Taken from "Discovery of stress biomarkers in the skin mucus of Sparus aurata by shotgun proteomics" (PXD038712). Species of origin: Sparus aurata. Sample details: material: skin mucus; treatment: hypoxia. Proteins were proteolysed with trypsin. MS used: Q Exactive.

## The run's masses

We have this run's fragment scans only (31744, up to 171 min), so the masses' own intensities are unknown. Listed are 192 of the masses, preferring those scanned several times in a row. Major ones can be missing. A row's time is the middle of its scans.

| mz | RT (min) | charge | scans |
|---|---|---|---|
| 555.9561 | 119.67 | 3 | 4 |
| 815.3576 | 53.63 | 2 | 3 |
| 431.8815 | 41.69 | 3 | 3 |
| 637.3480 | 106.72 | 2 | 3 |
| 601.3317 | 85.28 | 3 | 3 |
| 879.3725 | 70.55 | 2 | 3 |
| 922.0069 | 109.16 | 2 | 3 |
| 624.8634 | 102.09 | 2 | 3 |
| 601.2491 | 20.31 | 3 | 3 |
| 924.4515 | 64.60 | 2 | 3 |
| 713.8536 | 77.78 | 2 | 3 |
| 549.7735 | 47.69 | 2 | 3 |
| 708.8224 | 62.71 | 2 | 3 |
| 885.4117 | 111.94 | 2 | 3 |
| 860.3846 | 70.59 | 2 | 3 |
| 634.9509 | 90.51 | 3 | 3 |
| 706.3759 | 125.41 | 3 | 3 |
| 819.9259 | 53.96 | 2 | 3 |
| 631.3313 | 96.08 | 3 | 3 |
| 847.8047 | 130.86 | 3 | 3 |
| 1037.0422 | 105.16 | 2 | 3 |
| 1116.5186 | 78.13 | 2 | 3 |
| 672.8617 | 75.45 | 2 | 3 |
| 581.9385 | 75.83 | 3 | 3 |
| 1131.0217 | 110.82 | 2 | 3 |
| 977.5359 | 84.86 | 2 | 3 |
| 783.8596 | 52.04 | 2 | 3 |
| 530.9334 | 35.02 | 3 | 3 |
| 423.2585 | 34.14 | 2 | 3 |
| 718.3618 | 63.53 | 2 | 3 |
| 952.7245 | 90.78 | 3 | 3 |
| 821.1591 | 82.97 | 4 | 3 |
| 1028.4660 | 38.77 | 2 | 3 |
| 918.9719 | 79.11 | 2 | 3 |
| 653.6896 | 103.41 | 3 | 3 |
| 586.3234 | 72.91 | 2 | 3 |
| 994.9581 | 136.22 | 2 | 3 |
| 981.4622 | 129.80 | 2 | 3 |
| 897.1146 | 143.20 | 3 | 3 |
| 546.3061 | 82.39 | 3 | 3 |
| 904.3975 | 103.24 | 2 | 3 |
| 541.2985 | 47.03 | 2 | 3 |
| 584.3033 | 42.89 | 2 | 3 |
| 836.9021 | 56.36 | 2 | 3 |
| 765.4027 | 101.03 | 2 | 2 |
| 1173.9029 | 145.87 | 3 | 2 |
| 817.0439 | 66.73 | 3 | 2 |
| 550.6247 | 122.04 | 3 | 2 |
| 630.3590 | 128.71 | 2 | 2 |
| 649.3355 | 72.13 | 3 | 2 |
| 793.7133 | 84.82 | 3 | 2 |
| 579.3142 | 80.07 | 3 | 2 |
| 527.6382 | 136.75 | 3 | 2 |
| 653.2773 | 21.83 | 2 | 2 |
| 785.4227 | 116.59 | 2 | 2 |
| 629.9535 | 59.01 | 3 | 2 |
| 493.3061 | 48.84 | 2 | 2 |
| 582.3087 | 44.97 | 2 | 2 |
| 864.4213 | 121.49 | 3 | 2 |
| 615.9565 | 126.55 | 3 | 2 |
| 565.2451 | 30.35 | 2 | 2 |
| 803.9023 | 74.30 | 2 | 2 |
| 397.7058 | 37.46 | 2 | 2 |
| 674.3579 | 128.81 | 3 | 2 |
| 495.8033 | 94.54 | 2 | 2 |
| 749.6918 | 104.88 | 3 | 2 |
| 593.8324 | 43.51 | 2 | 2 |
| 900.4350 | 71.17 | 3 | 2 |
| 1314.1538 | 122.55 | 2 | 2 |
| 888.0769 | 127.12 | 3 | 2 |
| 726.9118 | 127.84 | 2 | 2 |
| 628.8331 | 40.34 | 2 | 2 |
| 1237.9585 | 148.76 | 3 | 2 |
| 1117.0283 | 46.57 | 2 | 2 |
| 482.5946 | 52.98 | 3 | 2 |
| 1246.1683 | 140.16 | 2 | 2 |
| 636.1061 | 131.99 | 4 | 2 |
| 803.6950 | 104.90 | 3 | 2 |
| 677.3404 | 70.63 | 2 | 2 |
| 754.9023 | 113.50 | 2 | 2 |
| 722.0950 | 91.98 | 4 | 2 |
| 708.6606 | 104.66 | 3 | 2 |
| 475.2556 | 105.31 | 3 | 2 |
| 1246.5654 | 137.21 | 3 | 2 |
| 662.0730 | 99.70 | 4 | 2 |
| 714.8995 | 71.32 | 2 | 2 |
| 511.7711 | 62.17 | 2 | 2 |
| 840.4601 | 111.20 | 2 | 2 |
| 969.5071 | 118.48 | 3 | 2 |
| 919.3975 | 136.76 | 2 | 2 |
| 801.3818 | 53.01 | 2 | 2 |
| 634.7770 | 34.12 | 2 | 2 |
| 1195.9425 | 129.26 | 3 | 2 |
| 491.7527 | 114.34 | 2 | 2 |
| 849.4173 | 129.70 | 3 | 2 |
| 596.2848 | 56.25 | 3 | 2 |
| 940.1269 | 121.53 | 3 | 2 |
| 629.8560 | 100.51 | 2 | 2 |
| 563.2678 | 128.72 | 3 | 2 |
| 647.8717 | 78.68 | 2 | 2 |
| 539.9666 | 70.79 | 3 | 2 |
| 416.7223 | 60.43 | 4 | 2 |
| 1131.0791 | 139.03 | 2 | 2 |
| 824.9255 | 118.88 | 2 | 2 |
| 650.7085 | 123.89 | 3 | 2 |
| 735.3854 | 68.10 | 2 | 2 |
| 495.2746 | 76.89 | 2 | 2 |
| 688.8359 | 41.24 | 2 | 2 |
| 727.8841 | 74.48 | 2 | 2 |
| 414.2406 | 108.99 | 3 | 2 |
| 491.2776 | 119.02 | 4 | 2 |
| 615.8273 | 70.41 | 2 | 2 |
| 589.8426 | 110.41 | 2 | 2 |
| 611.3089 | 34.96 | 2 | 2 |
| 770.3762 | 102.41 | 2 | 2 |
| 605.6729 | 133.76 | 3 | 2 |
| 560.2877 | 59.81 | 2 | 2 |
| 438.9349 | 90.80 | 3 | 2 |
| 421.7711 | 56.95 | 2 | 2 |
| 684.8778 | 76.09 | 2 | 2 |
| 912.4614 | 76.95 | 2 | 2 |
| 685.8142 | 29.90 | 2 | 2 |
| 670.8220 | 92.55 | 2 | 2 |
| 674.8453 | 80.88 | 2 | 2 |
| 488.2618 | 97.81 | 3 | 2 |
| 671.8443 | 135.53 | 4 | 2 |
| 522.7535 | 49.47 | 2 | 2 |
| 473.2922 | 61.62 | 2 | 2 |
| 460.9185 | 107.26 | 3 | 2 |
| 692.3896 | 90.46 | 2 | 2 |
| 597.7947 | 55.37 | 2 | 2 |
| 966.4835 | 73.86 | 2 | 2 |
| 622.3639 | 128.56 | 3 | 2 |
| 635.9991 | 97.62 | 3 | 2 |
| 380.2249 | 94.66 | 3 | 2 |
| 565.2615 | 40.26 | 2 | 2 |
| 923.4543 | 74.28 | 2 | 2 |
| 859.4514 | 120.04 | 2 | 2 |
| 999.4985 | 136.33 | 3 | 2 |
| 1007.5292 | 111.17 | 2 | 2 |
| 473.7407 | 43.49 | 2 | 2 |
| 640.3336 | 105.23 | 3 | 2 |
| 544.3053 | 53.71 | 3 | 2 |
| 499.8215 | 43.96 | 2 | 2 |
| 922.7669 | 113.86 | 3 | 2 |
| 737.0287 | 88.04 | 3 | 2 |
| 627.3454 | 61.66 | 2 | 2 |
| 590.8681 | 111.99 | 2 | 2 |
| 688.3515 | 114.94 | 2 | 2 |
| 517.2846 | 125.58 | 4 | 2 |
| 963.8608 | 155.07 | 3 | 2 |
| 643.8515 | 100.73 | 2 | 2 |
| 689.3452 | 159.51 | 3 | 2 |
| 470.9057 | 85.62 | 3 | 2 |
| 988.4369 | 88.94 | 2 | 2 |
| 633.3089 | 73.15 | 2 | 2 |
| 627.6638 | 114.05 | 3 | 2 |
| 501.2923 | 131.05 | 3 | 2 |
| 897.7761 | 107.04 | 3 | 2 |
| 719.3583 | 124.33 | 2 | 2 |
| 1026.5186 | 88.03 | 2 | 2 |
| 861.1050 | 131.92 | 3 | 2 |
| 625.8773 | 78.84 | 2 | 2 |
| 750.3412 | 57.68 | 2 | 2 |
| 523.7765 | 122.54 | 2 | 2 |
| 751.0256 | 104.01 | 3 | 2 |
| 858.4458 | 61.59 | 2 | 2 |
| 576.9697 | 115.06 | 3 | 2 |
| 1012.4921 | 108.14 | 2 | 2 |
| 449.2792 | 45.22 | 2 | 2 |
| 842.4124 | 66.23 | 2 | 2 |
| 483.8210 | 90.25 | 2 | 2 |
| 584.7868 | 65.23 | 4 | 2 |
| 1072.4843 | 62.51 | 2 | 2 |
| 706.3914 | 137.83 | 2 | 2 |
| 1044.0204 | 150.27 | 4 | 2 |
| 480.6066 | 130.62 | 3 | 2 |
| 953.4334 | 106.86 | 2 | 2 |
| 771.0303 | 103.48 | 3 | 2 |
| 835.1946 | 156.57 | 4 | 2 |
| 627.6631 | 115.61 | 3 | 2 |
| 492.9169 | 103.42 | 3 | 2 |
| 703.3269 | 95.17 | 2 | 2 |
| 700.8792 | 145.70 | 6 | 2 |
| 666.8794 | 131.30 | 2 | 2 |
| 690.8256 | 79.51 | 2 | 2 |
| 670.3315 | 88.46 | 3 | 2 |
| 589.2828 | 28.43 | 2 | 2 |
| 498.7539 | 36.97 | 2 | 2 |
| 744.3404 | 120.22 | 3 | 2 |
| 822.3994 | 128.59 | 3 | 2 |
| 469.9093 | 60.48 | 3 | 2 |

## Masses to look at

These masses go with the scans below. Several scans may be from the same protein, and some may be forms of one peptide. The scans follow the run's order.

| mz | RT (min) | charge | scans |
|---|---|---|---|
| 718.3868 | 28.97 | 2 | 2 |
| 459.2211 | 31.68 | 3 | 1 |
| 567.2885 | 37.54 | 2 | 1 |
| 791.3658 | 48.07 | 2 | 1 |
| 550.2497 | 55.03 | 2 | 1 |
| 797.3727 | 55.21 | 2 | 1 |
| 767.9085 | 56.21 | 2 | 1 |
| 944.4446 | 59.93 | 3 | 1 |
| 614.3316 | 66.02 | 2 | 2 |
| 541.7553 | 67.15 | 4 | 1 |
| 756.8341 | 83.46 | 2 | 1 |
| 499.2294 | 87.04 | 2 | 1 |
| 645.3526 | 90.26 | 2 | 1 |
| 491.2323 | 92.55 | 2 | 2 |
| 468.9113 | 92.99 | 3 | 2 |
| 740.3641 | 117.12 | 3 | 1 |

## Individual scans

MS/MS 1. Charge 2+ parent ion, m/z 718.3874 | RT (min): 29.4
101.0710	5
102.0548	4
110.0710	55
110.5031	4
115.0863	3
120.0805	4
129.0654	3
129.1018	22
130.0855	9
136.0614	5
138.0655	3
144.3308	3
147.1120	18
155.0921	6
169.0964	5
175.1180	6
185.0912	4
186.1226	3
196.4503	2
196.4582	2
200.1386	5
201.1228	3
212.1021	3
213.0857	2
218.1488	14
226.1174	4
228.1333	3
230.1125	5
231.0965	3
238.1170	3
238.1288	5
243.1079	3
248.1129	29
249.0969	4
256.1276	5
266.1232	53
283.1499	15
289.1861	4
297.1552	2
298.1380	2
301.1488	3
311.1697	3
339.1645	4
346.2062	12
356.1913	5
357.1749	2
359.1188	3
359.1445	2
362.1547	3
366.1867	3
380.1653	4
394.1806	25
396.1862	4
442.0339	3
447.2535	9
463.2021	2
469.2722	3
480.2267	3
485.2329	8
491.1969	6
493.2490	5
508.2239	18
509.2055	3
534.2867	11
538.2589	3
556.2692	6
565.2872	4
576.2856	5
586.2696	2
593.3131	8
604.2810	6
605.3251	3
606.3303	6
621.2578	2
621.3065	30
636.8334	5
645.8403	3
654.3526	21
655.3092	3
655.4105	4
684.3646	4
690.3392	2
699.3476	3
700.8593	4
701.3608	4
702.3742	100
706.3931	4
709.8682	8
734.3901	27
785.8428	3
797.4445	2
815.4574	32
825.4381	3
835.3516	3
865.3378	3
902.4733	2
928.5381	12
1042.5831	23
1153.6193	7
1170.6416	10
Proposed sequence: GAHQNIIPASTGAAK [0.99]
Protein: Glyceraldehyde-3-phosphate dehydrogenase (GAPDHS, A0A671WFH9)
Peak labels:
ion	m/z
a2	101.0710
immonium H	110.0710
b2	129.0654
y1-H2O	129.1018
y1-NH3	130.0855
y1	147.1120
PA internal	169.0964
y2-H2O	200.1386
y2-NH3	201.1228
TGA-H2O internal	212.1021
y2	218.1488
NI internal	228.1333
TGA internal	230.1125
PAS-H2O internal	238.1170
a3	238.1288
QN internal	243.1079
b3-H2O	248.1129
PAS internal	256.1276
b3	266.1232
y3	289.1861
TGAA internal	301.1488
y4	346.2062
QNI internal	356.1913
PAST internal	357.1749
a4	366.1867
HQN internal	380.1653
b4	394.1806
y5	447.2535
QNII internal	469.2722
a5	480.2267
PASTGA internal	485.2329
b5-NH3	491.1969
HQNI internal	493.2490
b5	508.2239
y6	534.2867
b12-H2O^2+	565.2872
a6	593.3131
b6-NH3	604.2810
y7	605.3251
b6	621.3065
y13-NH3^2+	645.8403
y13^2+	654.3526
y8-H2O	684.3646
y8	702.3742
a7	706.3931
precursor-NH3^2+	709.8682
b7	734.3901
y9-H2O	797.4445
y9	815.4574
b9	902.4733
y10	928.5381
y11	1042.5831
y12-NH3	1153.6193
y12	1170.6416

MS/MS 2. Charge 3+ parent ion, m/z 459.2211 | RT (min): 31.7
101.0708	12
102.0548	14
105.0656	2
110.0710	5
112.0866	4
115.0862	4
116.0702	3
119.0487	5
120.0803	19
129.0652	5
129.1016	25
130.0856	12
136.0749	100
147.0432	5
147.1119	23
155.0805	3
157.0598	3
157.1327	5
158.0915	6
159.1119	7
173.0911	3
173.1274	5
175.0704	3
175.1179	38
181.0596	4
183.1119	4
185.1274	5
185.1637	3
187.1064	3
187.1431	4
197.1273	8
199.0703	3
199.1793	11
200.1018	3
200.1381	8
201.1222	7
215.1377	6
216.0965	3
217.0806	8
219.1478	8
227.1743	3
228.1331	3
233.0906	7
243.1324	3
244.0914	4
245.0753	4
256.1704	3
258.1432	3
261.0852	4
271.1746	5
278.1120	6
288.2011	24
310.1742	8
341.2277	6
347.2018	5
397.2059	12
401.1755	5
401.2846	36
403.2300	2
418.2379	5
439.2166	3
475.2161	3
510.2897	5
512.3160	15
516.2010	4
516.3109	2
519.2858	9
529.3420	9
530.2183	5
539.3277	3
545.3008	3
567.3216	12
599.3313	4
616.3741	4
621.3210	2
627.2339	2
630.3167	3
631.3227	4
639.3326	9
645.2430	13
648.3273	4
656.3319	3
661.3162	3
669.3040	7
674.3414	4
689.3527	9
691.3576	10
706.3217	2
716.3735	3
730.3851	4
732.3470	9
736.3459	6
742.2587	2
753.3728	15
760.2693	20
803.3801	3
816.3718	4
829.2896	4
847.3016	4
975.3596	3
Proposed sequence: DEREDDSQLIR [0.99]
Protein: N-myc-interactor-like (nmi, A0A671VCG4)
Peak labels:
ion	m/z
immonium Q	101.0708
immonium E	102.0548
immonium R-NH3	112.0866
y1-NH3	158.0915
y1	175.1179
a2	217.0806
b2	245.0753
y2-NH3	271.1746
y2	288.2011
b3	401.1755
y3	401.2846
y4-NH3	512.3160
REDD internal	516.2010
y4	529.3420
b4	530.2183
y5	616.3741
b5-H2O	627.2339
b5	645.2430
b6-H2O	742.2587
b6	760.2693
b7-H2O	829.2896
b7	847.3016
b8	975.3596

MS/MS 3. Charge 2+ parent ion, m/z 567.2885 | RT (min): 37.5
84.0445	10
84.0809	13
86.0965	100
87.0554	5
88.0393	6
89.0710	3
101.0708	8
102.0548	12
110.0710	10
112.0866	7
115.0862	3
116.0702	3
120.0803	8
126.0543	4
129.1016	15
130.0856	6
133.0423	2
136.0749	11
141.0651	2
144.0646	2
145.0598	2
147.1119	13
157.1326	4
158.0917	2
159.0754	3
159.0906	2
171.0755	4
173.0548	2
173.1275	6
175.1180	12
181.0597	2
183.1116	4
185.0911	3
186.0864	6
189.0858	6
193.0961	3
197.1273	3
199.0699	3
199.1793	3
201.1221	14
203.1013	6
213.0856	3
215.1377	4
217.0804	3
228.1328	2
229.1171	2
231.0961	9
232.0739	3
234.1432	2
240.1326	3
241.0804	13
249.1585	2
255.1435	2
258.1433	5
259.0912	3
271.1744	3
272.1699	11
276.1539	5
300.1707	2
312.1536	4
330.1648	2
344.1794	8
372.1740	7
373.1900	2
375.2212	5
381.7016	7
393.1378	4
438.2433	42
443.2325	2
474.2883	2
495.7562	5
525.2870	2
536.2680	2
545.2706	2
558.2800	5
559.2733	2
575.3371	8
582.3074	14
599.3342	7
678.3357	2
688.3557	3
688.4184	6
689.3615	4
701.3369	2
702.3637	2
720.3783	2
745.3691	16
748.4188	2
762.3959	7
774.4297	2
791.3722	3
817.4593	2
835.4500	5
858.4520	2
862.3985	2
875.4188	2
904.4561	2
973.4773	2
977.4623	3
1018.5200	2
Proposed sequence: (ac)-TDIYGNRPR [0.99]
Protein: N-myc-interactor-like (nmi, A0A671VCG4)
Peak labels:
ion	m/z
immonium L/I	86.0965
immonium N	87.0554
immonium D	88.0393
immonium R-NH3	112.0866
a1	116.0702
immonium Y	136.0749
b1	144.0646
y1-NH3	158.0917
y1	175.1180
DI-CO internal	201.1221
DI internal	229.1171
a2	231.0961
b2-H2O	241.0804
y2-NH3	255.1435
b2	259.0912
y2	272.1699
y5^2+	300.1707
a3	344.1794
b3	372.1740
y6-NH3^2+	373.1900
y6^2+	381.7016
y7^2+	438.2433
y8^2+	495.7562
y4-NH3	525.2870
precursor-H2O^2+	558.2800
y5-NH3	582.3074
y5	599.3342
y6-NH3	745.3691
y6	762.3959
y7-NH3	858.4520
b7	862.3985
y8-NH3	973.4773

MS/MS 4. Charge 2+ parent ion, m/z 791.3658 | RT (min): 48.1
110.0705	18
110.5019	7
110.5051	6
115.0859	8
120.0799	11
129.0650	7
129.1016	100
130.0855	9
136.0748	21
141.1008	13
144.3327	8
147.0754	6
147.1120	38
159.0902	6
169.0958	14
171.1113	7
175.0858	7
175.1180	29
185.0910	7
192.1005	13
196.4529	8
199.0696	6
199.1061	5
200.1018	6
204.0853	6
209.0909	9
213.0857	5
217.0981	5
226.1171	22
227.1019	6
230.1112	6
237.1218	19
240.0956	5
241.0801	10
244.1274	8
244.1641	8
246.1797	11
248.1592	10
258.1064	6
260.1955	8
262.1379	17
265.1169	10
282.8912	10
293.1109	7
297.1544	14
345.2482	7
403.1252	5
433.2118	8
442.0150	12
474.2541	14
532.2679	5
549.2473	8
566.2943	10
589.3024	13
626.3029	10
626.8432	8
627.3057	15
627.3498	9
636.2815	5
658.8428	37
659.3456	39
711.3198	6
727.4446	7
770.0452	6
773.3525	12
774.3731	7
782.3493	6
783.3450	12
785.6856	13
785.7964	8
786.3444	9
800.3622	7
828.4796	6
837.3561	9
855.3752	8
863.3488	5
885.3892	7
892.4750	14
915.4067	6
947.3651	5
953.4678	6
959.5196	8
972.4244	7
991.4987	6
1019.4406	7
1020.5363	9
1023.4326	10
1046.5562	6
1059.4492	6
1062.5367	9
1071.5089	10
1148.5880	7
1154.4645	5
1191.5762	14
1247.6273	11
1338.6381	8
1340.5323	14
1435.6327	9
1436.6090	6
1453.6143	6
Proposed sequence: KLGEMWNSSSAEDK [0.90]
Protein: a variant or close relative of High mobility group-T protein-like (LOC115594324, A0A671YGC2)
Peak labels:
ion	m/z
y1-H2O	129.1016
y1-NH3	130.0855
y1	147.1120
immonium W	159.0902
y2-H2O	244.1274
y2	262.1379
y5	549.2473
y6	636.2815
precursor-H2O^2+	782.3493
y8	837.3561
y9	1023.4326
y10	1154.4645
y12	1340.5323
y13	1453.6143

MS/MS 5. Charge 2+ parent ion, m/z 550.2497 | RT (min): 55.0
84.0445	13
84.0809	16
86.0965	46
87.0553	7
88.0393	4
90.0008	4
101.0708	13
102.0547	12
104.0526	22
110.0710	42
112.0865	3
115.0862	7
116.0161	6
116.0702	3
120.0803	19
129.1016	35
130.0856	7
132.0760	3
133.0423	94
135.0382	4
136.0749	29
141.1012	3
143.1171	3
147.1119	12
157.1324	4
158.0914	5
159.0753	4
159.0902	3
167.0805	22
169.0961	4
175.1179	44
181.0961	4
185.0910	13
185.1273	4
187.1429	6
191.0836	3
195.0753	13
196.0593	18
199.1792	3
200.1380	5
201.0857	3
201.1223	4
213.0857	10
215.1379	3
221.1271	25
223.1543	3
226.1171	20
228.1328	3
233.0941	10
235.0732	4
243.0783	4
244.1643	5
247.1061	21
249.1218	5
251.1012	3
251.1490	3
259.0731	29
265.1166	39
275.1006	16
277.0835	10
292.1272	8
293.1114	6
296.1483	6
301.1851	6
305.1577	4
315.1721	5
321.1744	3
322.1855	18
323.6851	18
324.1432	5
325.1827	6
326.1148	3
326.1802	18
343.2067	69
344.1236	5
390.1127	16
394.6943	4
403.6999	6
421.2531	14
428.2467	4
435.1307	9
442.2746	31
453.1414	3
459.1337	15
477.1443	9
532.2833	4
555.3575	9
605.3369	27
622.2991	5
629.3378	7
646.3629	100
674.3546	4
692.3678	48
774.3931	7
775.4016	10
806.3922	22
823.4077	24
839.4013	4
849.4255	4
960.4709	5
Proposed sequence: EM(ox)MSYVPAR [0.95]
Protein: High mobility group-T protein-like (LOC115594324, A0A671YGC2)
Peak labels:
ion	m/z
immonium E-H2O	84.0445
a1	102.0547
immonium M	104.0526
immonium R-NH3	112.0865
immonium Y	136.0749
y1-NH3	158.0914
y1	175.1179
b2-CH4SO	213.0857
b2-H2O	259.0731
b2	277.0835
y3-NH3	326.1802
y3	343.2067
b3-CH4SO	344.1236
b3-H2O	390.1127
y4	442.2746
b4-H2O	477.1443
y5	605.3369
y6-H2O	674.3546
y6	692.3678
y7	823.4077

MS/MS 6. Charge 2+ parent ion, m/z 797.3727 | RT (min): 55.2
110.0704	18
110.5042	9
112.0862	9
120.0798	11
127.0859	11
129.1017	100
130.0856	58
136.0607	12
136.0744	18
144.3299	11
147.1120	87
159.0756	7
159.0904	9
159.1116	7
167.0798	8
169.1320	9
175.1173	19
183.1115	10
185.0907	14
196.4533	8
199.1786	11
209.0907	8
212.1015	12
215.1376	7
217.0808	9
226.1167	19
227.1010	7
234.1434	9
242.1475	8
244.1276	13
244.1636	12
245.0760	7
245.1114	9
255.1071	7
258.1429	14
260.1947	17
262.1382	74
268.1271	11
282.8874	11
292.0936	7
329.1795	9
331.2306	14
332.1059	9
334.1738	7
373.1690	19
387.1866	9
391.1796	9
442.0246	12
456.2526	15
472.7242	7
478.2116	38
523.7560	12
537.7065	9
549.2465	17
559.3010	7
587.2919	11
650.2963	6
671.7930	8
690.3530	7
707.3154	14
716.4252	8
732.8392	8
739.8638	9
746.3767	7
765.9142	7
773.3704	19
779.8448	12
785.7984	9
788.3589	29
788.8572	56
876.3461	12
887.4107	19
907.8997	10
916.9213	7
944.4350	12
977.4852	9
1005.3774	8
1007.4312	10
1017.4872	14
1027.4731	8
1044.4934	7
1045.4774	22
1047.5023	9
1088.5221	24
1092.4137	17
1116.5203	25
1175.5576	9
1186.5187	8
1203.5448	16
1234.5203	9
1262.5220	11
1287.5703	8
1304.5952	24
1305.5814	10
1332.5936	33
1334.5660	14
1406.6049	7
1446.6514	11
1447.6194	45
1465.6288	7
Proposed sequence: RLGEMWNGTASEDK [0.99]
Protein: High mobility group-T protein-like (LOC115594324, A0A671YGC2)
Peak labels:
ion	m/z
immonium R-NH3	112.0862
y1-H2O	129.1017
y1-NH3	130.0856
y1	147.1120
GT internal	159.0756
immonium W	159.0904
SE internal	217.0808
y2-H2O	244.1276
ED internal	245.0760
y2-NH3	245.1114
y2	262.1382
SED internal	332.1059
y3-H2O	373.1690
y3	391.1796
b4	456.2526
b8^2+	472.7242
y4	478.2116
y5	549.2465
a5	559.3010
b5	587.2919
y6	650.2963
y7	707.3154
b6	773.3704
precursor-H2O^2+	788.3589
precursor-NH3^2+	788.8572
b7	887.4107
b8	944.4350
y9	1007.4312
a9	1017.4872
b9-H2O	1027.4731
b9	1045.4774
a10	1088.5221
b10	1116.5203
a11	1175.5576
b11-NH3	1186.5187
b11	1203.5448
a12	1304.5952
b12	1332.5936
b13	1447.6194

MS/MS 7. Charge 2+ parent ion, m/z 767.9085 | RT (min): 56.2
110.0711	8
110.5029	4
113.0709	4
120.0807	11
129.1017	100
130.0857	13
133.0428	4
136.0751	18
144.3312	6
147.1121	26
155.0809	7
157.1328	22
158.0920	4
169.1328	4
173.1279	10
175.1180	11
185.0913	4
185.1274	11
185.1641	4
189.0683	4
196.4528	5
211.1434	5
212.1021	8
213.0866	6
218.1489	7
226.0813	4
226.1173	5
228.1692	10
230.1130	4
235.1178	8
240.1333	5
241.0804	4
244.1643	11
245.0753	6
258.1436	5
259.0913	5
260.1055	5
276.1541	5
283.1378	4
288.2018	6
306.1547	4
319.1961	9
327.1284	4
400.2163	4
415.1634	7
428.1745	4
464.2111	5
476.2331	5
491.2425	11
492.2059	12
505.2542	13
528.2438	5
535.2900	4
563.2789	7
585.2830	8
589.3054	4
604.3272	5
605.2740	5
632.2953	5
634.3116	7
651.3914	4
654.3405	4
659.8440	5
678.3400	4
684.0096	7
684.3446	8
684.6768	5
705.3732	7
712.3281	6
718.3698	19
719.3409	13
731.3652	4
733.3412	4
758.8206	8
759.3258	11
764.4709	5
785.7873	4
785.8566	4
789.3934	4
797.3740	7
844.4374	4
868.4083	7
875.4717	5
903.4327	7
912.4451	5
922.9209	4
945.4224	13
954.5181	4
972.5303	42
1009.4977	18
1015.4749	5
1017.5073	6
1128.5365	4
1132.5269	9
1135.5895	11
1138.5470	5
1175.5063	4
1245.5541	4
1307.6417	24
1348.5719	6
Proposed sequence: VKGDYPGLTIGDTAK [0.99]
Protein: a variant or close relative of High mobility group-T protein-like (LOC115594324, A0A671YGC2)
Peak labels:
ion	m/z
y1-H2O	129.1017
y1-NH3	130.0857
immonium Y	136.0751
y1	147.1121
b2-NH3	211.1434
y2	218.1489
b2	228.1692
y3	319.1961
b4	400.2163
KGDY internal	464.2111
y5	491.2425
b5	563.2789
y6	604.3272
y7	705.3732
y14^2+	718.3698
y9	875.4717
y10-H2O	954.5181
y10	972.5303
y11	1135.5895
y13	1307.6417
Apparently also in the isolation window: ALDDSQNALEEAEK [z=2] - b2 185.1274, y2 276.1541, y4 476.2331, y5 605.2740, y7 789.3934, y8 903.4327, y12 1348.5719

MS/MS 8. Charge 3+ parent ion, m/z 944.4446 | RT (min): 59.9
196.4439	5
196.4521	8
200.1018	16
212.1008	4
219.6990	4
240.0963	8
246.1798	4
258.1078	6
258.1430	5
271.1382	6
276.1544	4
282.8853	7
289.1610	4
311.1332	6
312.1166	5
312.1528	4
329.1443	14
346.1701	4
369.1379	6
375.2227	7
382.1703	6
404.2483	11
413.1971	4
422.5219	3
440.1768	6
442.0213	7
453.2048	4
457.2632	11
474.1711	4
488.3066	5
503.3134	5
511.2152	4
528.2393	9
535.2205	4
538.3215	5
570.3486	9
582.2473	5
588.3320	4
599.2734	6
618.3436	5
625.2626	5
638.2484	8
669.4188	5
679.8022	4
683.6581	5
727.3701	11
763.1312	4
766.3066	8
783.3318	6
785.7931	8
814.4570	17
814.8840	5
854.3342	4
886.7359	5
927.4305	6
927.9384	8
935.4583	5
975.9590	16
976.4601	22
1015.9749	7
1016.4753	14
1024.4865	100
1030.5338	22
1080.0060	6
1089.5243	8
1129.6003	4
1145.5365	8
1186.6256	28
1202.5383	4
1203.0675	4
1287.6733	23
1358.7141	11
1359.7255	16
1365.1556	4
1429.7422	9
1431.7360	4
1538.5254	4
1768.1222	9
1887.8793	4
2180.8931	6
Proposed sequence: ASGPNNNQPPPQNRPPWMSSGPTENR picked at isotope +1 [0.90]
Protein: Branchpoint-bridging protein (SF1, A0A671VE23)
Peak labels:
ion	m/z
y2	289.1610
SSGP internal	329.1443
y5-NH3	599.2734
b7-NH3	638.2484
y12^2+	679.8022
b8-NH3	766.3066
b8	783.3318
y14^2+	814.8840
y16^2+	927.4305
y16^2+ 13C	927.9384
y17^2+	975.9590
y17^2+ 13C	976.4601
y18-NH3^2+	1015.9749
y18-NH3^2+ 13C	1016.4753
y18^2+	1024.4865
y19-NH3^2+	1080.0060
y20^2+	1145.5365
b12	1202.5383

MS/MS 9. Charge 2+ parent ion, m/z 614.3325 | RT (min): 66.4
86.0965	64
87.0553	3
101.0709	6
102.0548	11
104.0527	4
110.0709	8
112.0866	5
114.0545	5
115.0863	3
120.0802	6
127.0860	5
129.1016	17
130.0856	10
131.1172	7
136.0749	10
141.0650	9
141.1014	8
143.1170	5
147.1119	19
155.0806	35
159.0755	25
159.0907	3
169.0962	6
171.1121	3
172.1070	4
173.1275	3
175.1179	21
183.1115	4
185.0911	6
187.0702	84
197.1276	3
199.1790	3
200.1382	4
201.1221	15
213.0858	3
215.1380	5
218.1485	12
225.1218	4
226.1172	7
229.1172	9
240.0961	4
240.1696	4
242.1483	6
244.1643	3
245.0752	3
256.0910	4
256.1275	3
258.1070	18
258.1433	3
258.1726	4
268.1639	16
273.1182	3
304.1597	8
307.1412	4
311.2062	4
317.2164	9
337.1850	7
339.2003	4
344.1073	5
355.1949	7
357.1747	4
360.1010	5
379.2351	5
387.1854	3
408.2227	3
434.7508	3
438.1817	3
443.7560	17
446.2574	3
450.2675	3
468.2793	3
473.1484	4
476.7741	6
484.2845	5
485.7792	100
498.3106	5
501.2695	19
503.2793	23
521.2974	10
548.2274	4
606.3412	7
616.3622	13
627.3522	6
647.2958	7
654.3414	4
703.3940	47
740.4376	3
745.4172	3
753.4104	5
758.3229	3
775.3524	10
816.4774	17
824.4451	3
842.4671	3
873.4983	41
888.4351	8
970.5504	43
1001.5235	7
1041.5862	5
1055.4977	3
Proposed sequence: GEAPGLSIGEVAK [0.99]
Protein: High mobility group-T protein-like (LOC115594324, A0A671YGC2)
Peak labels:
ion	m/z
immonium L/I	86.0965
immonium E	102.0548
PG-CO internal	127.0860
y1-H2O	129.1016
y1-NH3	130.0856
AP-CO internal	141.1014
GL-CO internal	143.1170
y1	147.1119
PG internal	155.0806
a2	159.0755
AP internal	169.0962
GL internal	171.1121
b2	187.0702
y2-H2O	200.1382
y2-NH3	201.1221
y2	218.1485
APG internal	226.1172
EV internal	229.1172
b3-H2O	240.0961
b3	258.1070
GLS internal	258.1433
PGL internal	268.1639
y3	317.2164
APGL internal	339.2003
PGLS internal	355.1949
GEVA internal	357.1747
SIGE internal	387.1854
y4	446.2574
PGLSI internal	468.2793
y10-H2O^2+	476.7741
y10^2+	485.7792
y5	503.2793
y11^2+	521.2974
y6	616.3622
y7	703.3940
y8	816.4774
y9	873.4983
y10	970.5504
y11	1041.5862

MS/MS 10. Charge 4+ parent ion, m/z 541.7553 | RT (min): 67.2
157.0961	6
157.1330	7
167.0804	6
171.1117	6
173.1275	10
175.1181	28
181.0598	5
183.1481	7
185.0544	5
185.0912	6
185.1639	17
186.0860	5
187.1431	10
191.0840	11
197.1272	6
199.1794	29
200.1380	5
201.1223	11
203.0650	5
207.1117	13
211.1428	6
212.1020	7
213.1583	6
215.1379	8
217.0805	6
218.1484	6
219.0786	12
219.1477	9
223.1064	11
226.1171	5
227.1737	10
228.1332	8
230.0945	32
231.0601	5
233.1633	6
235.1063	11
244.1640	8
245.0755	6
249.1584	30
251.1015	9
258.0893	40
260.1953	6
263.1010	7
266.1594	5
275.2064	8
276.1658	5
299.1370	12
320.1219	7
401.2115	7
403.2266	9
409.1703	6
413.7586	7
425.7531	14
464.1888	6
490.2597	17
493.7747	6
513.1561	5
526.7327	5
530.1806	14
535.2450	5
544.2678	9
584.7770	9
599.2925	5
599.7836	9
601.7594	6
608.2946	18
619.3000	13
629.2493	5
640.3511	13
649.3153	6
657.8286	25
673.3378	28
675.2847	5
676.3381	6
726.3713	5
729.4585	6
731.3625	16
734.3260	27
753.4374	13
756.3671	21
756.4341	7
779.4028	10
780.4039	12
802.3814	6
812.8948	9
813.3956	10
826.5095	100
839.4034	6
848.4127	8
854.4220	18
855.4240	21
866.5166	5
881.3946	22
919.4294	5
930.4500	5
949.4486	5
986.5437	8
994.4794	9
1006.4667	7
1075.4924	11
Proposed sequence: MSSYAYFVQTC(cam)REEHKK [0.90]
Protein: High mobility group-T protein-like (LOC115594324, A0A671YGC2)
Peak labels:
ion	m/z
a2	191.0840
b2	219.0786
y2	275.2064
y8^2+	544.2678
y9-H2O^2+	599.2925
y9-NH3^2+	599.7836
y9^2+	608.2946
y15^3+	649.3153
y10^2+	657.8286
y11^2+	731.3625
y12^2+	812.8948
y12^2+ 13C	813.3956
y13-H2O^2+	839.4034
y13^2+	848.4127

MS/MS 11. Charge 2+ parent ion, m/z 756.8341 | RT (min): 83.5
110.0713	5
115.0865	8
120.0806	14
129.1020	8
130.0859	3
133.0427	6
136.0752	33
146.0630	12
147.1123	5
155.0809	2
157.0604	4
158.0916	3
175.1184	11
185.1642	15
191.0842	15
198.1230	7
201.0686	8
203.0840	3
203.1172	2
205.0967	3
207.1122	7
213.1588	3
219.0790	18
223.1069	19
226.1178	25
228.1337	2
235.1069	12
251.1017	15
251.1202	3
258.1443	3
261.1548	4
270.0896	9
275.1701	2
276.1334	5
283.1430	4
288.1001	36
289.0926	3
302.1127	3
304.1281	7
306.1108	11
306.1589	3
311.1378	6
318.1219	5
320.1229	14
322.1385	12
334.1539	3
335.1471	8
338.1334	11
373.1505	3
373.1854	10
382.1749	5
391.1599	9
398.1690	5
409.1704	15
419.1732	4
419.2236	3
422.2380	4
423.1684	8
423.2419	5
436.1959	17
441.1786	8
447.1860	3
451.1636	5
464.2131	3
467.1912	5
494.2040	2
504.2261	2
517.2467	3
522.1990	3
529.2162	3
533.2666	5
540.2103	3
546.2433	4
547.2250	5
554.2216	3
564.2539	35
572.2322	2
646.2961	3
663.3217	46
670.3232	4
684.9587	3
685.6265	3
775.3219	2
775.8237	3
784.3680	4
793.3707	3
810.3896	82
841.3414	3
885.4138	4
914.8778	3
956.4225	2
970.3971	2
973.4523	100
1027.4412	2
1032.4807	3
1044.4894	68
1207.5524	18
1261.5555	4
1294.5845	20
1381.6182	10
Proposed sequence: MSSYAYFVQTC(cam)R [0.99]
Protein: High mobility group-T protein-like (LOC115594324, A0A671YGC2)
Peak labels:
ion	m/z
immonium F	120.0806
immonium C(cam)	133.0427
immonium Y	136.0752
y1-NH3	158.0916
y1	175.1184
a2	191.0842
b2-H2O	201.0686
YA-CO internal	207.1122
b2	219.0790
SY-CO internal	223.1069
VQ internal	228.1337
YA internal	235.1069
SY internal	251.1017
YF-CO internal	283.1430
b3-H2O	288.1001
SYA-H2O internal	304.1281
b3	306.1108
YF internal	311.1378
y2-NH3	318.1219
SSY-H2O internal	320.1229
SYA internal	322.1385
y2	335.1471
SSY internal	338.1334
AYF internal	382.1749
YAY internal	398.1690
SSYA internal	409.1704
y3-NH3	419.1732
y3	436.1959
b4-H2O	451.1636
b5-H2O	522.1990
b5	540.2103
y4-H2O	546.2433
y4-NH3	547.2250
y4	564.2539
y5-NH3	646.2961
y5	663.3217
y6-NH3	793.3707
y6	810.3896
y7-NH3	956.4225
y7	973.4523
y8	1044.4894
y9	1207.5524
y10	1294.5845
y11	1381.6182
Apparently also in the isolation window: VIPQFMC(cam)QGGDFTNHNGTGGK [z=3] - y1 147.1123, b2 213.1588, y3 261.1548, y5 419.2236, y6 533.2666, y7 670.3232, y8 784.3680, y9 885.4138, y10 1032.4807, y13 1261.5555

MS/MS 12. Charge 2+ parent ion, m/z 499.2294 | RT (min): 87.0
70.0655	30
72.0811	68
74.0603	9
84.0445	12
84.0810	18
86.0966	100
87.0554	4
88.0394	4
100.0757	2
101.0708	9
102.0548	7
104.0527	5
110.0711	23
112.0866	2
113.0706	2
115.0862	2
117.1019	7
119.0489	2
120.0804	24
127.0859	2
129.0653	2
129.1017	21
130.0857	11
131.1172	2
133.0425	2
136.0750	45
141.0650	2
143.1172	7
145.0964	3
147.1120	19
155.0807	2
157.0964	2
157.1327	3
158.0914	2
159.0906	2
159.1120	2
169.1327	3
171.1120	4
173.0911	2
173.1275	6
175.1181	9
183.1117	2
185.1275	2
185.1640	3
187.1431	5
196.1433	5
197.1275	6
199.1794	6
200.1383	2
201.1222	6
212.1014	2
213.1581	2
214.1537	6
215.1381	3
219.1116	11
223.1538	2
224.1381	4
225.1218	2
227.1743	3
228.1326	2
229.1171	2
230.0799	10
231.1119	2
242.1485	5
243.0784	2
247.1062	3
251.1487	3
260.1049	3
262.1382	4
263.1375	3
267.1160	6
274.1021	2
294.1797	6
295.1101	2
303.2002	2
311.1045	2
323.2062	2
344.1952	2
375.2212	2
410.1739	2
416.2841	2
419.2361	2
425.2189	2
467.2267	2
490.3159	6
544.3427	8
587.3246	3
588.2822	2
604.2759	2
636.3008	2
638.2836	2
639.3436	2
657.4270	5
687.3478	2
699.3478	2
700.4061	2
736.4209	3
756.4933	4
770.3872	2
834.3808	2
Proposed sequence: YM(ox)VYMFK [0.99]
Protein: Glyceraldehyde-3-phosphate dehydrogenase (GAPDHS, A0A671WFH9)
Peak labels:
ion	m/z
immonium V	72.0811
immonium K-NH3	84.0810
immonium M	104.0527
immonium F	120.0804
y1-H2O	129.1017
y1-NH3	130.0857
immonium Y	136.0750
y1	147.1120
b2-CH4SO	247.1062
y2	294.1797
b2	311.1045
b3	410.1739
y3	425.2189
precursor-CH4SO^2+	467.2267
y4	588.2822
y5	687.3478
y6-CH4SO	770.3872
y6	834.3808

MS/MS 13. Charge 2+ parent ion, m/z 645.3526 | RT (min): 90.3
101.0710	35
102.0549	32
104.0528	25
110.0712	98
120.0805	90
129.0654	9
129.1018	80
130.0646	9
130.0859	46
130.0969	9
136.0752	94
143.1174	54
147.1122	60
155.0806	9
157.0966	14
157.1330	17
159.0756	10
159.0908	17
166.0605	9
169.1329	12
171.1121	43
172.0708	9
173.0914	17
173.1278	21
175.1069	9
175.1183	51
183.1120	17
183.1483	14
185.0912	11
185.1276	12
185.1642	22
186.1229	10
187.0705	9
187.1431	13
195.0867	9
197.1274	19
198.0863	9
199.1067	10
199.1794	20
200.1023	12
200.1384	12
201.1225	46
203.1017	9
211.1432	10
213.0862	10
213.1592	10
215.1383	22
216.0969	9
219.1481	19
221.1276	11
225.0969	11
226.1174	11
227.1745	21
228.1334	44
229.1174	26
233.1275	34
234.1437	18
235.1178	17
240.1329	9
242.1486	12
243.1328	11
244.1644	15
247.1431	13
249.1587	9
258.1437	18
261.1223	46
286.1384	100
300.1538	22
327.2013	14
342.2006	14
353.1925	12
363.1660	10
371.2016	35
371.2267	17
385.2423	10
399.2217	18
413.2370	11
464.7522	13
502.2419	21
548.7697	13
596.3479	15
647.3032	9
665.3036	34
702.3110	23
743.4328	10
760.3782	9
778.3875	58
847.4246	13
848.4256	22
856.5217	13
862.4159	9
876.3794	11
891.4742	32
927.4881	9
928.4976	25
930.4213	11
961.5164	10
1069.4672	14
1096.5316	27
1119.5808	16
Proposed sequence: VADLLLYMHSK [0.99]
Protein: Glyceraldehyde-3-phosphate dehydrogenase (GAPDHS, A0A671WFH9)
Peak labels:
ion	m/z
immonium M	104.0528
immonium H	110.0712
y1-H2O	129.1018
y1-NH3	130.0859
immonium Y	136.0752
a2	143.1174
y1	147.1122
b2	171.1121
y2	234.1437
a3	258.1437
b3	286.1384
ADL internal	300.1538
DLL internal	342.2006
y3-H2O	353.1925
y3	371.2016
a4	371.2267
b4	399.2217
ADLL internal	413.2370
y4	502.2419
y5	665.3036
y6-H2O	760.3782
y6	778.3875
y7	891.4742
y9	1119.5808

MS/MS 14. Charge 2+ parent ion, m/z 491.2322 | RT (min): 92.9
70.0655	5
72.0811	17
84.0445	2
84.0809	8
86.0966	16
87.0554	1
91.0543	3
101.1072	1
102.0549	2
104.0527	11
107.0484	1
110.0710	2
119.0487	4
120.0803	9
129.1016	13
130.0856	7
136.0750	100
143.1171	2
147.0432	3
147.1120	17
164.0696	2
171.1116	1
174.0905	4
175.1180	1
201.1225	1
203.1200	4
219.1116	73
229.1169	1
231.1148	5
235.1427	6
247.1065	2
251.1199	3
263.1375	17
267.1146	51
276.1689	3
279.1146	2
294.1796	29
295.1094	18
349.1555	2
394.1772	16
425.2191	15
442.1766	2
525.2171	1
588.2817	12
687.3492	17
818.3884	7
Relative to scan 12, this peptide measures about 15.99 Da lighter. The peaks in common include that scan's y1, y2, y3, y4 and y5. Moved by the same mass: scan 12's b2 to 295.1094, b3 to 394.1772, y6 to 818.3884.
Proposed sequence: YMVYMFK [0.99]
Protein: Glyceraldehyde-3-phosphate dehydrogenase (GAPDHS, A0A671WFH9)
Peak labels:
ion	m/z
immonium V	72.0811
immonium K-NH3	84.0809
immonium K	101.1072
immonium M	104.0527
immonium F	120.0803
y1-H2O	129.1016
y1-NH3	130.0856
immonium Y	136.0750
y1	147.1120
MV-CO internal	203.1200
MV internal	231.1148
VY-CO internal	235.1427
MF-CO internal	251.1199
VY internal	263.1375
a2	267.1146
y2-H2O	276.1689
MF internal	279.1146
y2	294.1796
b2	295.1094
b3	394.1772
y3	425.2191
YMF internal	442.1766
MVYM internal	525.2171
y4	588.2817
y5	687.3492
y6	818.3884

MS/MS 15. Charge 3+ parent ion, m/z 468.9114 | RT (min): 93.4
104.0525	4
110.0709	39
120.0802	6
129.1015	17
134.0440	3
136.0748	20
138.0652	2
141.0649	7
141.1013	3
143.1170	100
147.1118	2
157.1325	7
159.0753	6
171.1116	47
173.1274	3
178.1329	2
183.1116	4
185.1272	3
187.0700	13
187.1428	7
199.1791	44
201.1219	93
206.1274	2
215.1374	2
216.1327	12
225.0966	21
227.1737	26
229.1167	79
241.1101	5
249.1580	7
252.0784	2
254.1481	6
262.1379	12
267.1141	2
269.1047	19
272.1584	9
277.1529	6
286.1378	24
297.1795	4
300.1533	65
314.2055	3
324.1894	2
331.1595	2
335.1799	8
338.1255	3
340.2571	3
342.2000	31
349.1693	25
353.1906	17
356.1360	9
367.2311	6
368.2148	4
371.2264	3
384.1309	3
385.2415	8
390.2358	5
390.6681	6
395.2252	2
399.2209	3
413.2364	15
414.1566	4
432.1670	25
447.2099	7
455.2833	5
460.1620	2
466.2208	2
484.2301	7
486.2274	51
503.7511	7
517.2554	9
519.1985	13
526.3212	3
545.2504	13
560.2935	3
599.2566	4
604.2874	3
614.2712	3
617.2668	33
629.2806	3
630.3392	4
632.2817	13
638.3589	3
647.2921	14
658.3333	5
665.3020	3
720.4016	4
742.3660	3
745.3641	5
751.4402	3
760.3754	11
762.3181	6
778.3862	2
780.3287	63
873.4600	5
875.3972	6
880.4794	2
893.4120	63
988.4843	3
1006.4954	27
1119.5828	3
Compared with scan 13, the neutral mass is about 115.02 Da heavier. The peaks in common include that scan's b2, b3 and b4. Moved by the same mass: that scan's y1 to 262.1379 (y2 here), y2 to 349.1693 (y3 here), y3 to 486.2274 (y4 here), y4 to 617.2668 (y5 here), y5 to 780.3287 (y6 here).
Proposed sequence: VADLLLYMHSKD [0.99]
Protein: Glyceraldehyde-3-phosphate dehydrogenase (GAPDHS, A0A671WFH9)
Peak labels:
ion	m/z
immonium M	104.0525
immonium H	110.0709
y1	134.0440
immonium Y	136.0748
a2	143.1170
AD-CO internal	159.0753
b2	171.1116
AD internal	187.0700
LL-CO internal	199.1791
DL-CO internal	201.1219
SK internal	216.1327
HS internal	225.0966
LL internal	227.1737
DL internal	229.1167
MH-CO internal	241.1101
LY-CO internal	249.1580
y2	262.1379
MH internal	269.1047
LY internal	277.1529
b3	286.1378
ADL internal	300.1533
y3-H2O	331.1595
HSK-H2O internal	335.1799
MHS-H2O internal	338.1255
LLL internal	340.2571
DLL internal	342.2000
y3	349.1693
HSK internal	353.1906
MHS internal	356.1360
a4	371.2264
LLY internal	390.2358
y6^2+	390.6681
b4	399.2209
ADLL internal	413.2364
YMH internal	432.1670
y7^2+	447.2099
DLLL internal	455.2833
MHSK internal	484.2301
y4	486.2274
y8^2+	503.7511
YMHS internal	519.1985
LYMH internal	545.2504
y9^2+	560.2935
y5-H2O	599.2566
y5	617.2668
y6-H2O	762.3181
y6	780.3287
y7-H2O	875.3972
y7	893.4120
y8-H2O	988.4843
y8	1006.4954
y9	1119.5828

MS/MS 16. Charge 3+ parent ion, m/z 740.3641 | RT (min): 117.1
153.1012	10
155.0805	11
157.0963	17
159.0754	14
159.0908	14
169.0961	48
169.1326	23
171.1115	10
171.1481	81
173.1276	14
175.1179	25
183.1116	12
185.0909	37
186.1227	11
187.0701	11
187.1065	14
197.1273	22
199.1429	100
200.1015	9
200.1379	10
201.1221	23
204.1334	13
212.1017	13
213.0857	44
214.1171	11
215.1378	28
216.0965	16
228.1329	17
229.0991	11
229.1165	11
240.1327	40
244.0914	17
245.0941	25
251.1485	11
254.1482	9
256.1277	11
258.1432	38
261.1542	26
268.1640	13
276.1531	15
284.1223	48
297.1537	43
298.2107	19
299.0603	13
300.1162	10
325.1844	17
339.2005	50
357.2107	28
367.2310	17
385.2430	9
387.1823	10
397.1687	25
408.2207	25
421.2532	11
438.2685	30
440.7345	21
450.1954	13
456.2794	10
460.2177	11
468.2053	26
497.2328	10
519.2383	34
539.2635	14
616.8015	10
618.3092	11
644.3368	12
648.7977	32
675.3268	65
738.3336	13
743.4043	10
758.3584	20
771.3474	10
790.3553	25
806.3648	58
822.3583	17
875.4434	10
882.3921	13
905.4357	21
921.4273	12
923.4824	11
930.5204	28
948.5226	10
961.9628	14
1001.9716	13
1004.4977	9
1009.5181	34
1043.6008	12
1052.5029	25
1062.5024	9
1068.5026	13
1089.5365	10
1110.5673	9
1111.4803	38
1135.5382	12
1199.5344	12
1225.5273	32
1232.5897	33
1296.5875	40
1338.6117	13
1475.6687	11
Proposed sequence: VVVSAPSPDAPM(ox)FVMGVNEEK [0.85] or VVVSAPSPDAPMFVM(ox)GVNEEK [0.15]
Protein: Glyceraldehyde-3-phosphate dehydrogenase (GAPDHS, A0A671WFH9)
Peak labels, assuming the first:
ion	m/z
a2	171.1481
b2	199.1429
SAP internal	256.1277
y2-H2O	258.1432
y2	276.1531
PDA internal	284.1223
b3	298.2107
SPD internal	300.1162
VVSA internal	357.2107
b4-H2O	367.2310
b4	385.2430
y3-H2O	387.1823
PSPD internal	397.1687
b5-H2O	438.2685
b5	456.2794
PSPDA internal	468.2053
y4	519.2383
y11-CH4SO^2+	616.8015
y5	618.3092
y11^2+	648.7977
y6	675.3268
y14-CH4SO^2+	758.3584
y14^2+	790.3553
y7	806.3648
y16^2+	882.3921
y8	905.4357
b10	923.4824
y9	1052.5029
y10-CH4SO	1135.5382
y10	1199.5344
y11-CH4SO	1232.5897
y11	1296.5875

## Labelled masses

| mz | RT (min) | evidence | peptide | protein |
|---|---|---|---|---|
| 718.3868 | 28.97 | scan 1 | GAHQNIIPASTGAAK | GAPDHS |
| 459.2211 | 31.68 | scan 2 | DEREDDSQLIR | nmi |
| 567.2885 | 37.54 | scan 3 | (ac)-TDIYGNRPR | nmi |
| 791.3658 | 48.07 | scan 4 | KLGEMWNSSSAEDK | a variant or close relative of High mobility group-T protein-like (A0A671YGC2) |
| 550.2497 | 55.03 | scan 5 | EM(ox)MSYVPAR | High mobility group-T protein-like (A0A671YGC2) |
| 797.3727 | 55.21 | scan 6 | RLGEMWNGTASEDK | High mobility group-T protein-like (A0A671YGC2) |
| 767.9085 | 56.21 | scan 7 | VKGDYPGLTIGDTAK | a variant or close relative of High mobility group-T protein-like (A0A671YGC2) |
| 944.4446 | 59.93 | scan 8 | ASGPNNNQPPPQNRPPWMSSGPTENR picked at isotope +1 | SF1 |
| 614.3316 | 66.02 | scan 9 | GEAPGLSIGEVAK | High mobility group-T protein-like (A0A671YGC2) |
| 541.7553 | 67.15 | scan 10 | MSSYAYFVQTC(cam)REEHKK | High mobility group-T protein-like (A0A671YGC2) |
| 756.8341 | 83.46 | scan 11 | MSSYAYFVQTC(cam)R | High mobility group-T protein-like (A0A671YGC2) |
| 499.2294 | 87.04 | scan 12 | YM(ox)VYMFK | GAPDHS |
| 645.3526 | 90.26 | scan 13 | VADLLLYMHSK | GAPDHS |
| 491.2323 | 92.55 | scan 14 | YMVYMFK | GAPDHS |
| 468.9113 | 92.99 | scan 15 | VADLLLYMHSKD | GAPDHS |
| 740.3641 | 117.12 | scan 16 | VVVSAPSPDAPM(ox)FVMGVNEEK (site uncertain) | GAPDHS |

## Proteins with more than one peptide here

- Scans 1, 12, 13, 14, 15 and 16: 5 peptides of Glyceraldehyde-3-phosphate dehydrogenase (GAPDHS, A0A671WFH9). These scans cover residues 41-47, 118-138, 201-215 and 324-335 of its 335 residues.
- Scans 2 and 3: 2 peptides of N-myc-interactor-like (nmi, A0A671VCG4). These scans cover residues 2-10 and 145-155 of its 373 residues.
- Scans 4, 5, 6, 7, 9, 10 and 11: 7 peptides of High mobility group-T protein-like (LOC115594324, A0A671YGC2) or of its close relatives.